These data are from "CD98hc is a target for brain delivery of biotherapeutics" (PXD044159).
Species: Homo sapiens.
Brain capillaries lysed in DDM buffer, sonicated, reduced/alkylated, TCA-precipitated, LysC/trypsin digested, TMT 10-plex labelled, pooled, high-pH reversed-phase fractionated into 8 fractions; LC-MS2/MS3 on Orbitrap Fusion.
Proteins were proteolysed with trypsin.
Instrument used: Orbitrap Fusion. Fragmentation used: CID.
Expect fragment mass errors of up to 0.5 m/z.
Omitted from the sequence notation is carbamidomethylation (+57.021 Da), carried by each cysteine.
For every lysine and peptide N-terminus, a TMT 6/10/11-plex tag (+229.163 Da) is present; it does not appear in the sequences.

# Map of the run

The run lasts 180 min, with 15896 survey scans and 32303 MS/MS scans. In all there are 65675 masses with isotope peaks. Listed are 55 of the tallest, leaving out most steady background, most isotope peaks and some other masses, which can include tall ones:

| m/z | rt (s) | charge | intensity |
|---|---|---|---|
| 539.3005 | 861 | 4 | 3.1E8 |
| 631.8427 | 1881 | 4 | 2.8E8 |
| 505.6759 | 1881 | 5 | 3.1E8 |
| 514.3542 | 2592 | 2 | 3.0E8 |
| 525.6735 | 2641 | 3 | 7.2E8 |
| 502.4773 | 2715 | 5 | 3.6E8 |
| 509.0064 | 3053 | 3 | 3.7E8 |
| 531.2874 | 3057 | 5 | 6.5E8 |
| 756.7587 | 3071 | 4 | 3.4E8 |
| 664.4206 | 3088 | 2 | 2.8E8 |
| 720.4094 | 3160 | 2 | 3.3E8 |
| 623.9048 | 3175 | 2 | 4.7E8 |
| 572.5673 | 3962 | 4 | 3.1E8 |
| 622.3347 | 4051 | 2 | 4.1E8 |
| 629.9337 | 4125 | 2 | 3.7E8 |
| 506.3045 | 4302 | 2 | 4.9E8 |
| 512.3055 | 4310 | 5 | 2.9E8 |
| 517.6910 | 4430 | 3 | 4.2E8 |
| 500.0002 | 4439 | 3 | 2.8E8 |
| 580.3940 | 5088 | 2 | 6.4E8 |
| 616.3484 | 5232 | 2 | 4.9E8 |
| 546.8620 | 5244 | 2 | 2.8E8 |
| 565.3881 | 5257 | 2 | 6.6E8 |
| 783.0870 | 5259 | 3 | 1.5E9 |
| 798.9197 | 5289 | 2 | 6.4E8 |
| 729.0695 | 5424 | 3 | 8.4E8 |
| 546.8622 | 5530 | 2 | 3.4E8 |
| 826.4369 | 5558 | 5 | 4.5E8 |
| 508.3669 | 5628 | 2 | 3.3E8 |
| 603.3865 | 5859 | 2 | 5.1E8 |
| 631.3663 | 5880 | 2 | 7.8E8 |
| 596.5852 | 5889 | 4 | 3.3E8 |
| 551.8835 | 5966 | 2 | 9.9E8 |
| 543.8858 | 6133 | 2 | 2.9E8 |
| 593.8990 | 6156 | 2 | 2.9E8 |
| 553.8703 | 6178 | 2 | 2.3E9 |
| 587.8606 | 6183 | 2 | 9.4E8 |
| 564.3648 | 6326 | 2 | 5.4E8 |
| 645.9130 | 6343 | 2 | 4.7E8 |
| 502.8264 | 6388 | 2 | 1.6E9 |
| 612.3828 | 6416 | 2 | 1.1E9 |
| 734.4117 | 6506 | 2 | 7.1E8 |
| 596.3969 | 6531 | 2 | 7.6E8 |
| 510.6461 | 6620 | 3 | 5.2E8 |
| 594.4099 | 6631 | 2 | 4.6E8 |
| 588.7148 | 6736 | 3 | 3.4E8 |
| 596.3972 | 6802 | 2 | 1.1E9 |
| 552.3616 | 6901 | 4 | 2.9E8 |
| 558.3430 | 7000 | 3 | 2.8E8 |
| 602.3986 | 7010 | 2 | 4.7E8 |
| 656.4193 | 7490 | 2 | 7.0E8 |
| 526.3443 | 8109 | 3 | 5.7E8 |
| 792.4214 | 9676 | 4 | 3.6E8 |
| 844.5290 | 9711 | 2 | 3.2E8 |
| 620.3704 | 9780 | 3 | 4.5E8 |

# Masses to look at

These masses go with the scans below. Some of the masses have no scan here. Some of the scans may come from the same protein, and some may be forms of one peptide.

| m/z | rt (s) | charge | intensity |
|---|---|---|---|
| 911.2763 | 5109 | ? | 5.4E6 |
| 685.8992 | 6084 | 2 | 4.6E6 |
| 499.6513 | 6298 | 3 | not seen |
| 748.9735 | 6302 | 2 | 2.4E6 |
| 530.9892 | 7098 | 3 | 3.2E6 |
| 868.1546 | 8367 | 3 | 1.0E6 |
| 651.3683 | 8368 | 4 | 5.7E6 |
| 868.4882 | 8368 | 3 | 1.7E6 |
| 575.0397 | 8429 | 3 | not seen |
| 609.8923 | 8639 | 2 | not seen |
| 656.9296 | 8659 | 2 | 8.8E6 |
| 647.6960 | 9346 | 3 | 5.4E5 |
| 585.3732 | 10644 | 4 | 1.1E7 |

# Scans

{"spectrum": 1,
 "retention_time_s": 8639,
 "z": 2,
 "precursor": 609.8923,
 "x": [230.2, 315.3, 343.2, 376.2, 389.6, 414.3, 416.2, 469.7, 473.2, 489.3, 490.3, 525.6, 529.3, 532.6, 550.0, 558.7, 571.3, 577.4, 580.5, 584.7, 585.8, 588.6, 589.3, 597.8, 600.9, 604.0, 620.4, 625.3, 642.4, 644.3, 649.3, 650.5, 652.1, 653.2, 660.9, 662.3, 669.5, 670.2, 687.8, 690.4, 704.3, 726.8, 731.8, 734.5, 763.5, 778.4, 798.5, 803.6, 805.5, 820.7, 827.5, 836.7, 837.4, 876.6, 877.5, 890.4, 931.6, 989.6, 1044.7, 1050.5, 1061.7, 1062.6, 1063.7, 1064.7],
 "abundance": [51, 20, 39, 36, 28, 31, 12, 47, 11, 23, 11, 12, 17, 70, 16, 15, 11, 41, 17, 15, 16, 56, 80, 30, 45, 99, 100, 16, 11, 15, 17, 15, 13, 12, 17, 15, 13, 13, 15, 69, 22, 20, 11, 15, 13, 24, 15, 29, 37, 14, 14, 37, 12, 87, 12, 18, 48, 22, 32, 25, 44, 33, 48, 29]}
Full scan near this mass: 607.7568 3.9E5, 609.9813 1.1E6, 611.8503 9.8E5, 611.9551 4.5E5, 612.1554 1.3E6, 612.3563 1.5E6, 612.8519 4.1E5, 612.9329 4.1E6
Matched peaks:
m/z 416.2: y3 +QIR
m/z 529.3: y4 +L
m/z 642.4: y5 +I
m/z 805.5: y6 +Y
m/z 876.6: y7 +A
m/z 343.2: b1 +L
m/z 414.3: b2 +A
m/z 577.4: b3 +Y
m/z 690.4: b4 +I
m/z 803.6: b5 +L
m/z 931.6: b6 +Q
m/z 1044.7: b7 +I
m/z 315.3: a1
m/z 600.9: p-H2O²⁺
m/z 877.5: y7 M+1
Top candidate: LAYILQIR
Estimated confidence: 99%

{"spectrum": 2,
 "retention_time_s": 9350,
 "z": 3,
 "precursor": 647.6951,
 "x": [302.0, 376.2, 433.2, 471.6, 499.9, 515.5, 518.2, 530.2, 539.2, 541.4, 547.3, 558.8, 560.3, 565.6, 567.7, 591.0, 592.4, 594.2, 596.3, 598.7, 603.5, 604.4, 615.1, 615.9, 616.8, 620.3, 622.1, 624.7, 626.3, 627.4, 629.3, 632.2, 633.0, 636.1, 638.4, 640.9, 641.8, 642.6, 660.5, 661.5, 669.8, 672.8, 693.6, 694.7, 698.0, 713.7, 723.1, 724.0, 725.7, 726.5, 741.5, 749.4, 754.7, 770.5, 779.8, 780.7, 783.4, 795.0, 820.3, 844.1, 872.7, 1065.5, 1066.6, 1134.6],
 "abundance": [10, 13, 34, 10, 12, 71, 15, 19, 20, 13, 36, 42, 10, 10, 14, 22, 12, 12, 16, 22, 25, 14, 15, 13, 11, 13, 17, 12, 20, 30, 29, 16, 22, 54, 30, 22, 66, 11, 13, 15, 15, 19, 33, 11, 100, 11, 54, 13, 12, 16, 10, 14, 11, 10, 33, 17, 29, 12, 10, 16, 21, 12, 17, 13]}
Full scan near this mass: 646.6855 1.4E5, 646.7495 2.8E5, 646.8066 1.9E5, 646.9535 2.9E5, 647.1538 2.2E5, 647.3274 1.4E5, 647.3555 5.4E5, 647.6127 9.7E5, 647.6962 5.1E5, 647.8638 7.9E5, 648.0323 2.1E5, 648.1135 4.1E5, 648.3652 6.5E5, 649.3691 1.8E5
Matched peaks:
m/z 376.2: y1 +K
m/z 433.2: y2 +G
m/z 547.3: y3 +N
m/z 660.5: y4 +L
m/z 636.1: b3 +MM(ox)Q
m/z 749.4: b4 +I
m/z 539.2: b7²⁺ +NLT
m/z 1134.6: b8 +G
m/z 567.7: b8²⁺
m/z 698.0: b10²⁺ +FL
m/z 783.4: b12²⁺ +NG
m/z 558.8: b8-H2O²⁺
m/z 530.2: y3-NH3 or b7-H2O²⁺
Top candidate: MM(ox)QINLTGFLNGK
Estimated confidence: 65%
Next best: M(ox)MQINLTGFLNGK [25%]
The doubt is over which residue is modified.

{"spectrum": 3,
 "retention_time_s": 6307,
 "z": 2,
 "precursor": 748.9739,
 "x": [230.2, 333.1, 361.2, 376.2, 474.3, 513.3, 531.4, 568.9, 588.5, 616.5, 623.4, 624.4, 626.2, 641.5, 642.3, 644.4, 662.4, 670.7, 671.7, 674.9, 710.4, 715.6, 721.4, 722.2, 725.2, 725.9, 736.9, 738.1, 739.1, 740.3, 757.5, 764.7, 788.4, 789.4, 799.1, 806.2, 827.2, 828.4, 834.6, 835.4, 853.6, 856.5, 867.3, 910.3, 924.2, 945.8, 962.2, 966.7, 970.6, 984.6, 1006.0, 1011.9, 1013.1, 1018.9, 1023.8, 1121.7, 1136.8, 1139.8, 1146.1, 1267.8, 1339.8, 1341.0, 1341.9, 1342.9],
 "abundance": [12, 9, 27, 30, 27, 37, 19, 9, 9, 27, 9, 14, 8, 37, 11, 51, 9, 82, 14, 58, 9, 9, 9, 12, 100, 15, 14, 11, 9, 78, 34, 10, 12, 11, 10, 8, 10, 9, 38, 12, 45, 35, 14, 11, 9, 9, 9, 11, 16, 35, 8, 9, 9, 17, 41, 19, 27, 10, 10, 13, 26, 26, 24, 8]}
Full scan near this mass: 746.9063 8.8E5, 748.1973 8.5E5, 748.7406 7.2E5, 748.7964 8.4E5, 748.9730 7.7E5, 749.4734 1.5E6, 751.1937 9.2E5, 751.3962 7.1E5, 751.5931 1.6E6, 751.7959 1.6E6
Matched peaks:
m/z 376.2: y1 +K
m/z 513.3: y2 +H
m/z 641.5: y3 +Q
m/z 853.6: y5 +LV
m/z 966.7: y6 +I
m/z 1023.8: y7 +G
m/z 1136.8: y8 +L
m/z 568.9: y8²⁺
m/z 361.2: b1 +M
m/z 474.3: b2 +L
m/z 531.4: b3 +G
m/z 644.4: b4 +I
m/z 757.5: b5 +L
m/z 856.5: b6 +V
m/z 984.6: b7 +Q
m/z 1121.7: b8 +H
m/z 623.4: y3-H2O
m/z 624.4: y3-NH3
m/z 333.1: a1
m/z 740.3: p-H2O²⁺
Top candidate: MLGILVQHK
Estimated confidence: 99%

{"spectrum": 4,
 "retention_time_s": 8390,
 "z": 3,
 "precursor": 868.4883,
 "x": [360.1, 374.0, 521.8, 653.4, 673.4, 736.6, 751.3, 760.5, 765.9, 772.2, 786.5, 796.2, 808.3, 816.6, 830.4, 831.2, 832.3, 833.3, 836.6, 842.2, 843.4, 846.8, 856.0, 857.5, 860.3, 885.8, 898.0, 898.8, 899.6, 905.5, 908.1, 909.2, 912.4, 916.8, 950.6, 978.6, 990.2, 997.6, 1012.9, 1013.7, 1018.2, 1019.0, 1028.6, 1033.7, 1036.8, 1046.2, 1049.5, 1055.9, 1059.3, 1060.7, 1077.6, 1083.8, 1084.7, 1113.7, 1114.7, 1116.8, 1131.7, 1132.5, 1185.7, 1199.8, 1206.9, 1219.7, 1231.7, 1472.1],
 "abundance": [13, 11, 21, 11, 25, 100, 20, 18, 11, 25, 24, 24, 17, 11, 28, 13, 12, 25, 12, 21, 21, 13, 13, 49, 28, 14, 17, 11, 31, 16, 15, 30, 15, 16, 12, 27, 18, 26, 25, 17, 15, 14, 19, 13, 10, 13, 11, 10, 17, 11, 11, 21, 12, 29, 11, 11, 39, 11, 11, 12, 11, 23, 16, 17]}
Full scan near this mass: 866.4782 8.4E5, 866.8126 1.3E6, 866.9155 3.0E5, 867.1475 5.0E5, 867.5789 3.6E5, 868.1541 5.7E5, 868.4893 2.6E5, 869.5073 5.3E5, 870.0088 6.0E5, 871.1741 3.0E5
Matched peaks:
m/z 673.4: y6
m/z 786.5: y7 +L
m/z 899.6: y8 +L
m/z 1083.8: y10 +AL
m/z 1472.1: y14
m/z 736.6: y14²⁺
m/z 772.2: y15²⁺ +A
m/z 860.3: b5
m/z 1060.7: b7 +LS
m/z 1131.7: b8 +A
m/z 760.5: b12²⁺
m/z 796.2: b13²⁺ +A
m/z 909.2: b15²⁺ +LL
m/z 1084.7: y10 M+1
m/z 1132.5: b8 M+1
Top candidate: GHCYLLSAPGPHALLLVTQLGR selected as M+1
Estimated confidence: 90%

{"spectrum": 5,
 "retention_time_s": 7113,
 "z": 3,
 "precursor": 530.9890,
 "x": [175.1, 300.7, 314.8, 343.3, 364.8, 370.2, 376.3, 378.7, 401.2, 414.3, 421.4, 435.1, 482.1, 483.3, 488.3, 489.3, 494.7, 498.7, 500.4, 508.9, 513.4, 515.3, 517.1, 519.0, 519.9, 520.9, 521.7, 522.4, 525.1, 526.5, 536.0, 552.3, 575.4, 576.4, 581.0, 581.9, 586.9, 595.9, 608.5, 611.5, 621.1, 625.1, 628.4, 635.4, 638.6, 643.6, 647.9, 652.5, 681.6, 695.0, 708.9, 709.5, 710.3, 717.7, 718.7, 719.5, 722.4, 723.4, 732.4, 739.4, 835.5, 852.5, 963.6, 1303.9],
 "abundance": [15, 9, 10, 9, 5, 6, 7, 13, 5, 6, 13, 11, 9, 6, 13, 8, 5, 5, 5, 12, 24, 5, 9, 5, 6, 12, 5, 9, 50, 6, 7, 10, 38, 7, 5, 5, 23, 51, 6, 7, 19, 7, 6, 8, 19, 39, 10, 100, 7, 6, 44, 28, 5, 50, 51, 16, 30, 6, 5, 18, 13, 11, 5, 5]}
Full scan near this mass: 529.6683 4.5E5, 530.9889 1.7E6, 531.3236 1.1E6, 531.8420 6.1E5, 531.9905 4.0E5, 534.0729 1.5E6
Matched peaks:
m/z 175.1: y1 +R
m/z 401.2: y3 +LL
m/z 488.3: y4 +S
m/z 575.4: y5 +S
m/z 722.4: y6 +F
m/z 835.5: y7 +L
m/z 963.6: y8 +Q
m/z 482.1: y8²⁺
m/z 625.1: y10²⁺ +RE
m/z 343.3: b1 +I
m/z 628.4: b3 +RE
m/z 314.8: b3²⁺
m/z 378.7: b4²⁺ +Q
m/z 435.1: b5²⁺ +L
m/z 508.9: b6²⁺ +F
m/z 552.3: b7²⁺ +S
m/z 595.9: b8²⁺ +S
m/z 1303.9: b9 +L
m/z 652.5: b9²⁺
m/z 708.9: b10²⁺ +L
m/z 611.5: b3-NH3
m/z 739.4: b4-NH3
m/z 852.5: b5-NH3
m/z 586.9: b8-H2O²⁺
m/z 643.6: b9-H2O²⁺
m/z 525.1: p-H2O³⁺
m/z 576.4: y5 M+1
m/z 723.4: y6 M+1
Top candidate: IREQLFSSLLR
Estimated confidence: 99%

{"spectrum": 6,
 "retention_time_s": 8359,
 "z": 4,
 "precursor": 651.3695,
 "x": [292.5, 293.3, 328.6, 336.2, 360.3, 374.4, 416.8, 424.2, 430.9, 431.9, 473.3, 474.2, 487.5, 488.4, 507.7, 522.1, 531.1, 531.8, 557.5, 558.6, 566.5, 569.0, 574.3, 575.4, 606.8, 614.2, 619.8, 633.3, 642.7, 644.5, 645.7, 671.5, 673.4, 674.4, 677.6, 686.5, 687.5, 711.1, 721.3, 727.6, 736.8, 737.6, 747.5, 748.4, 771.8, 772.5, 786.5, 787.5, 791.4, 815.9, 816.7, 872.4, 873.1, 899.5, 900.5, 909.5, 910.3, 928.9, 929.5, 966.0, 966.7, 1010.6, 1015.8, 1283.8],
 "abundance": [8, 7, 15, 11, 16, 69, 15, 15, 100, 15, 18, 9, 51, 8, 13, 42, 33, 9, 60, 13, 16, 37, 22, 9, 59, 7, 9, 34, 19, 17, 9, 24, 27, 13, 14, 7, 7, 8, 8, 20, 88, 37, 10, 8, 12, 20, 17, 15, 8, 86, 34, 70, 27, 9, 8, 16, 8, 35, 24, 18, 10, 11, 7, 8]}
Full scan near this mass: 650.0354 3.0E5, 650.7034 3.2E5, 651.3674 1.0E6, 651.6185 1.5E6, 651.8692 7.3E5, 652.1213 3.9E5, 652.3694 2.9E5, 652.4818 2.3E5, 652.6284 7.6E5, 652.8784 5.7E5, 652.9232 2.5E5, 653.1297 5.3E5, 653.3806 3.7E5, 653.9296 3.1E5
Matched peaks:
m/z 473.3: y4
m/z 574.3: y5 +T
m/z 673.4: y6 +V
m/z 786.5: y7 +L
m/z 899.5: y8 +L
m/z 736.8: y14²⁺
m/z 771.8: y15²⁺ +A
m/z 815.9: y16²⁺ +S
m/z 872.4: y17²⁺ +L
m/z 928.9: y18²⁺ +L
m/z 1010.6: y19²⁺ +Y
m/z 424.2: b2 +GH
m/z 374.4: b4²⁺ +CY
m/z 430.9: b5²⁺ +L
m/z 487.5: b6²⁺ +L
m/z 566.5: b8²⁺ +SA
m/z 569.0: b14³⁺
m/z 909.5: b15²⁺ +L
m/z 966.0: b16²⁺ +L
m/z 791.4: b20³⁺
m/z 531.1: b13³⁺ or b7²⁺
m/z 575.4: y5 M+1
m/z 674.4: y6 M+1
Top candidate: GHCYLLSAPGPHALLLVTQLGR
Estimated confidence: 99%

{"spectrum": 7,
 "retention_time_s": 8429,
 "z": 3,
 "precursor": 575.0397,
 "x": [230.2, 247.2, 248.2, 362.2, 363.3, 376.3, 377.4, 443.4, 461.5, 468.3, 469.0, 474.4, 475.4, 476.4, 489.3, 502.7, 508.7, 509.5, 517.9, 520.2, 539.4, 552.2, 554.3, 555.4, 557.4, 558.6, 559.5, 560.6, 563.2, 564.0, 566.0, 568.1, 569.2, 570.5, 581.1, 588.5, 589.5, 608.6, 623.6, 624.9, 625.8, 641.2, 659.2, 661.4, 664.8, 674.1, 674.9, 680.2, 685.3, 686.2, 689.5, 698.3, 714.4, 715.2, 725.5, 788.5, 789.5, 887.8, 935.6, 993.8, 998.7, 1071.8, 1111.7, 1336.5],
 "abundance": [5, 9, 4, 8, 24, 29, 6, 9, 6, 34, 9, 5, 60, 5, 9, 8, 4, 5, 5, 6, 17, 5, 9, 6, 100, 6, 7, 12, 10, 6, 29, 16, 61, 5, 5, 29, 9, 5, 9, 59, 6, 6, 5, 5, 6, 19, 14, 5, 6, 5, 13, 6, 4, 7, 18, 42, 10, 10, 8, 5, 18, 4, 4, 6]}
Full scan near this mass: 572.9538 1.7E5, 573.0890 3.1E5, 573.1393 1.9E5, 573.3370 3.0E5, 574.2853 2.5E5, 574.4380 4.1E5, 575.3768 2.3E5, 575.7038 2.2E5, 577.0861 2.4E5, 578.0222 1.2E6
Matched peaks:
m/z 376.3: y1 +K
m/z 475.4: y2 +V
m/z 588.5: y3 +L
m/z 725.5: y4 +H
m/z 363.3: y4²⁺
m/z 935.6: y6 +PI
m/z 468.3: y6²⁺
m/z 517.9: y7²⁺ +V
m/z 689.5: b5
m/z 788.5: b6 +V
m/z 443.4: b7²⁺ +P
m/z 998.7: b8 +I
m/z 568.1: b9²⁺ +H
m/z 624.9: b10²⁺ +L
m/z 570.5: y3-H2O
m/z 559.5: b9-H2O²⁺
m/z 661.4: a5
m/z 569.2: p-H2O³⁺
m/z 377.4: y1 M+1
m/z 476.4: y2 M+1
m/z 589.5: y3 M+1
m/z 789.5: b6 M+1
Top candidate: AGAIFVPIHLVK
Estimated confidence: 99%

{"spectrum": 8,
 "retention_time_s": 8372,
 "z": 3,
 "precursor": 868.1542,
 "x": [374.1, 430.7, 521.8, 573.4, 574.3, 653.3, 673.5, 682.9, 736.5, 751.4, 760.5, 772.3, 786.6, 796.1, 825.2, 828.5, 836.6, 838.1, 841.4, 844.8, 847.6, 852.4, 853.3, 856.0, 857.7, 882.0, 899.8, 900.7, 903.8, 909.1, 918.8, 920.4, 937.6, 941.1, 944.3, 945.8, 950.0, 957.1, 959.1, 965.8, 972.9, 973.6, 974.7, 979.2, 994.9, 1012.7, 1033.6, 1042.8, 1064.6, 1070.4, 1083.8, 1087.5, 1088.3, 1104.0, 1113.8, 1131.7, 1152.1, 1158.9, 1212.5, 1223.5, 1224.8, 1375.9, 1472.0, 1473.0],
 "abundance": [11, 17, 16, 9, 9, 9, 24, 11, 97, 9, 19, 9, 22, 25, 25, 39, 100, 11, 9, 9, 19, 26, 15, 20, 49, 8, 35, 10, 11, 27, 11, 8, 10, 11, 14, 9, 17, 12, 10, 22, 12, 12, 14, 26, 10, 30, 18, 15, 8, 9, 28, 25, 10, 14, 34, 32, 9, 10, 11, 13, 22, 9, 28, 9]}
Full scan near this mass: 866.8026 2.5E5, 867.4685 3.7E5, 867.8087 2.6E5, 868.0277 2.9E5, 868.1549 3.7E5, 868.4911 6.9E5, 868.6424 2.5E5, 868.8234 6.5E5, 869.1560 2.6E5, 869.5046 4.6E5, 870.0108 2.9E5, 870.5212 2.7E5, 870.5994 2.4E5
Same neutral mass as scan 6, in a different charge state and at about the same time. Shared peaks include scan 6's b15²⁺, b16²⁺, y6, y7, y8, y14²⁺ and y15²⁺.
Matched peaks:
m/z 673.5: y6
m/z 786.6: y7 +L
m/z 899.8: y8 +L
m/z 1012.7: y9 +L
m/z 1083.8: y10 +A
m/z 1472.0: y14
m/z 736.5: y14²⁺
m/z 772.3: y15²⁺ +A
m/z 1158.9: y21²⁺
m/z 973.6: b6
m/z 1131.7: b8 +SA
m/z 760.5: b12²⁺
m/z 796.1: b13²⁺ +A
m/z 852.4: b14²⁺ +L
m/z 909.1: b15²⁺ +L
m/z 965.8: b16²⁺ +L
m/z 920.4: y18-NH3²⁺
m/z 682.9: b11-H2O²⁺
m/z 900.7: y8 M+1
m/z 1473.0: y14 M+1
Top candidate: GHCYLLSAPGPHALLLVTQLGR
Estimated confidence: 99%

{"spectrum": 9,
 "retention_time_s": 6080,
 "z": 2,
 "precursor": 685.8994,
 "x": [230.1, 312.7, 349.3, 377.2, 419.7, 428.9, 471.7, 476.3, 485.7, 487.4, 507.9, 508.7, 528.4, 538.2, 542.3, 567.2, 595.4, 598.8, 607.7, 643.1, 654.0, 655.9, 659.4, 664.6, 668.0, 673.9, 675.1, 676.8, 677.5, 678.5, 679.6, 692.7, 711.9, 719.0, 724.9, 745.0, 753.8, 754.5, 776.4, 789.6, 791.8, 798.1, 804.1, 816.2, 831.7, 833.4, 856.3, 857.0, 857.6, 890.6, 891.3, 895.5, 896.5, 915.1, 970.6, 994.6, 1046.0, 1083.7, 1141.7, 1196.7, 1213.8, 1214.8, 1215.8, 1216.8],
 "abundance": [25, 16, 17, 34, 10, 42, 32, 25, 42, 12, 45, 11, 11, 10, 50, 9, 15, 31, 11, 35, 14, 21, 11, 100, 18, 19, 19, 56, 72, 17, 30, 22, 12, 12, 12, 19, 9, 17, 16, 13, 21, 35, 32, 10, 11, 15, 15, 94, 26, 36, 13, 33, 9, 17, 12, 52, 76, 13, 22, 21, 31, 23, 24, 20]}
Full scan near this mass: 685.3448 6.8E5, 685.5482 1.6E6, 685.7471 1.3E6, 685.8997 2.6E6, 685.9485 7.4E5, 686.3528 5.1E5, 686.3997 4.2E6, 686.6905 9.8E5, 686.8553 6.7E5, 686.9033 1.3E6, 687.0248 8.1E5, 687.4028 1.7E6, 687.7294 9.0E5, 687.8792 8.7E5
Matched peaks:
m/z 538.2: y4
m/z 595.4: y5 +G
m/z 895.5: y7 +WN
m/z 994.6: y8 +V
m/z 377.2: b1 +F
m/z 476.3: b2 +V
m/z 776.4: b4 +WN
m/z 833.4: b5 +G
m/z 970.6: b6 +H
m/z 485.7: b6²⁺
m/z 1083.7: b7 +L
m/z 542.3: b7²⁺
m/z 1196.7: b8 +L
m/z 598.8: b8²⁺
m/z 349.3: a1
m/z 676.8: p-H2O²⁺
m/z 896.5: y7 M+1
Top candidate: FVWNGHLLR
Estimated confidence: 99%

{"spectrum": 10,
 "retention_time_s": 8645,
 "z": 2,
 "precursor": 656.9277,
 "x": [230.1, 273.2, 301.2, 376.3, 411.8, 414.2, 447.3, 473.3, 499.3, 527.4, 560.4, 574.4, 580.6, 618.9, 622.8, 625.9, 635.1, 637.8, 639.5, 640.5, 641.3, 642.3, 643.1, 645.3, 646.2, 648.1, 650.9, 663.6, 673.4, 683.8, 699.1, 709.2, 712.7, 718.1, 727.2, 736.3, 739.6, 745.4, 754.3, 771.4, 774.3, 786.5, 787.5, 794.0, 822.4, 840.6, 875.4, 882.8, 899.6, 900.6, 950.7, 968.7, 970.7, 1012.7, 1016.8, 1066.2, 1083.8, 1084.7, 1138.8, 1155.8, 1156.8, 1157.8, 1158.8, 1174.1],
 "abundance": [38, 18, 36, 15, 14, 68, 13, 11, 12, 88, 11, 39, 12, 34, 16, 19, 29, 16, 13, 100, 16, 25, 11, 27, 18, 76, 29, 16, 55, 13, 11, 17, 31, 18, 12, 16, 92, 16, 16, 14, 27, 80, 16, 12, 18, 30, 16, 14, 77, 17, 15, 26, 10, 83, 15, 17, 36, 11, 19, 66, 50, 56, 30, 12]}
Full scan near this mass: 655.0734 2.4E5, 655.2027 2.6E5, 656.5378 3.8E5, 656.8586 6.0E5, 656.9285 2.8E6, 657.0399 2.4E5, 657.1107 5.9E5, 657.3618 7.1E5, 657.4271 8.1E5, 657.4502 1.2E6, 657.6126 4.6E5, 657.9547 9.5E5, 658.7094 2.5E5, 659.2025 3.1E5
Relative to scan 8, the neutral mass is about 1289.60 Da lighter. Recurring here: scan 8's y6, y7, y8 and y9.
Matched peaks:
m/z 473.3: y4
m/z 574.4: y5 +T
m/z 673.4: y6 +V
m/z 786.5: y7 +L
m/z 899.6: y8 +L
m/z 1012.7: y9 +L
m/z 301.2: b1 +A
m/z 414.2: b2 +L
m/z 527.4: b3 +L
m/z 640.5: b4 +L
m/z 739.6: b5 +V
m/z 840.6: b6 +T
m/z 968.7: b7 +Q
m/z 1138.8: b9 +LG
m/z 950.7: b7-H2O
m/z 273.2: a1
m/z 499.3: a3
m/z 648.1: p-H2O²⁺
m/z 641.3: b4 M+1
m/z 787.5: y7 M+1
m/z 900.6: y8 M+1
Top candidate: ALLLVTQLGR
Estimated confidence: 99%

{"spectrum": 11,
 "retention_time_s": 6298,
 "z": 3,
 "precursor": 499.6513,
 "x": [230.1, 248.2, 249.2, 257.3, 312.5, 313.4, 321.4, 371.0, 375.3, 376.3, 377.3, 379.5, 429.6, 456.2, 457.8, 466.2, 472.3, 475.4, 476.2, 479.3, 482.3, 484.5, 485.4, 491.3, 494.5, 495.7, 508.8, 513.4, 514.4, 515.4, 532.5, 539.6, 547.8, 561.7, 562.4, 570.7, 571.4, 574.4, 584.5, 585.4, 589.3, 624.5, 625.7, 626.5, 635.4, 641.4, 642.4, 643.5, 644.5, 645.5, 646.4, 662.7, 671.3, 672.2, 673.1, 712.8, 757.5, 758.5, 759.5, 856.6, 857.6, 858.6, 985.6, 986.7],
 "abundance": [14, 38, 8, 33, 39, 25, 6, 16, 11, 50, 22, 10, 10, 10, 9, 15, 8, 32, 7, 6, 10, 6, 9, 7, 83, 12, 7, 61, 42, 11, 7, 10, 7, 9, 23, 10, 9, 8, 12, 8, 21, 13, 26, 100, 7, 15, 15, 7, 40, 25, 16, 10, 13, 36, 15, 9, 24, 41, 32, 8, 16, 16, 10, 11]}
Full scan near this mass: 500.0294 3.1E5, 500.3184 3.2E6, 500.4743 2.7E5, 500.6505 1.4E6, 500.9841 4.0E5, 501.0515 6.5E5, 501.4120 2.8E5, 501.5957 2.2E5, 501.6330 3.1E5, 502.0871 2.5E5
The same neutral mass as scan 3, at another charge and at about the same time. Shared peaks include that scan's b4, b5, b6, y1, y2 and y3.
Matched peaks:
m/z 376.3: y1 +K
m/z 513.4: y2 +H
m/z 257.3: y2²⁺
m/z 641.4: y3 +Q
m/z 321.4: y3²⁺
m/z 371.0: y4²⁺ +V
m/z 644.5: b4
m/z 757.5: b5 +L
m/z 379.5: b5²⁺
m/z 856.6: b6 +V
m/z 561.7: b8²⁺ +QH
Top candidate: MLGILVQHK
Estimated confidence: 90%

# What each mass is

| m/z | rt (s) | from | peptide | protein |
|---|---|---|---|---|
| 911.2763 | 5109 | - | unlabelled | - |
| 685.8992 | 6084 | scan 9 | FVWNGHLLR | SACM1L |
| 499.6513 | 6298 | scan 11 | MLGILVQHK | DGLUCY |
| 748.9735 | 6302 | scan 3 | MLGILVQHK | DGLUCY |
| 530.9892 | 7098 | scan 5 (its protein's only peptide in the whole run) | IREQLFSSLLR | TAP2 (rests on one peptide) |
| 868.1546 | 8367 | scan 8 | GHCYLLSAPGPHALLLVTQLGR | GIMAP1 |
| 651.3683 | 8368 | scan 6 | GHCYLLSAPGPHALLLVTQLGR | GIMAP1 |
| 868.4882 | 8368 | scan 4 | GHCYLLSAPGPHALLLVTQLGR selected as M+1 | GIMAP1 |
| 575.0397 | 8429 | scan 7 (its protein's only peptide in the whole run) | AGAIFVPIHLVK | C15orf39 (rests on one peptide) |
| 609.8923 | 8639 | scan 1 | LAYILQIR | CDH6 |
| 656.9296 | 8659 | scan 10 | ALLLVTQLGR | GIMAP1 |
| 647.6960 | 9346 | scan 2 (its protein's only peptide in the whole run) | MM(ox)QINLTGFLNGK (site uncertain) | SRRM1 (rests on one peptide) |
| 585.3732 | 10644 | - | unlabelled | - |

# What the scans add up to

- Scans 4, 6, 8 and 10: 2 peptides of GTPase IMAP family member 1 (GIMAP1, Q8WWP7). These scans cover residues 102-123 of its 306 residues.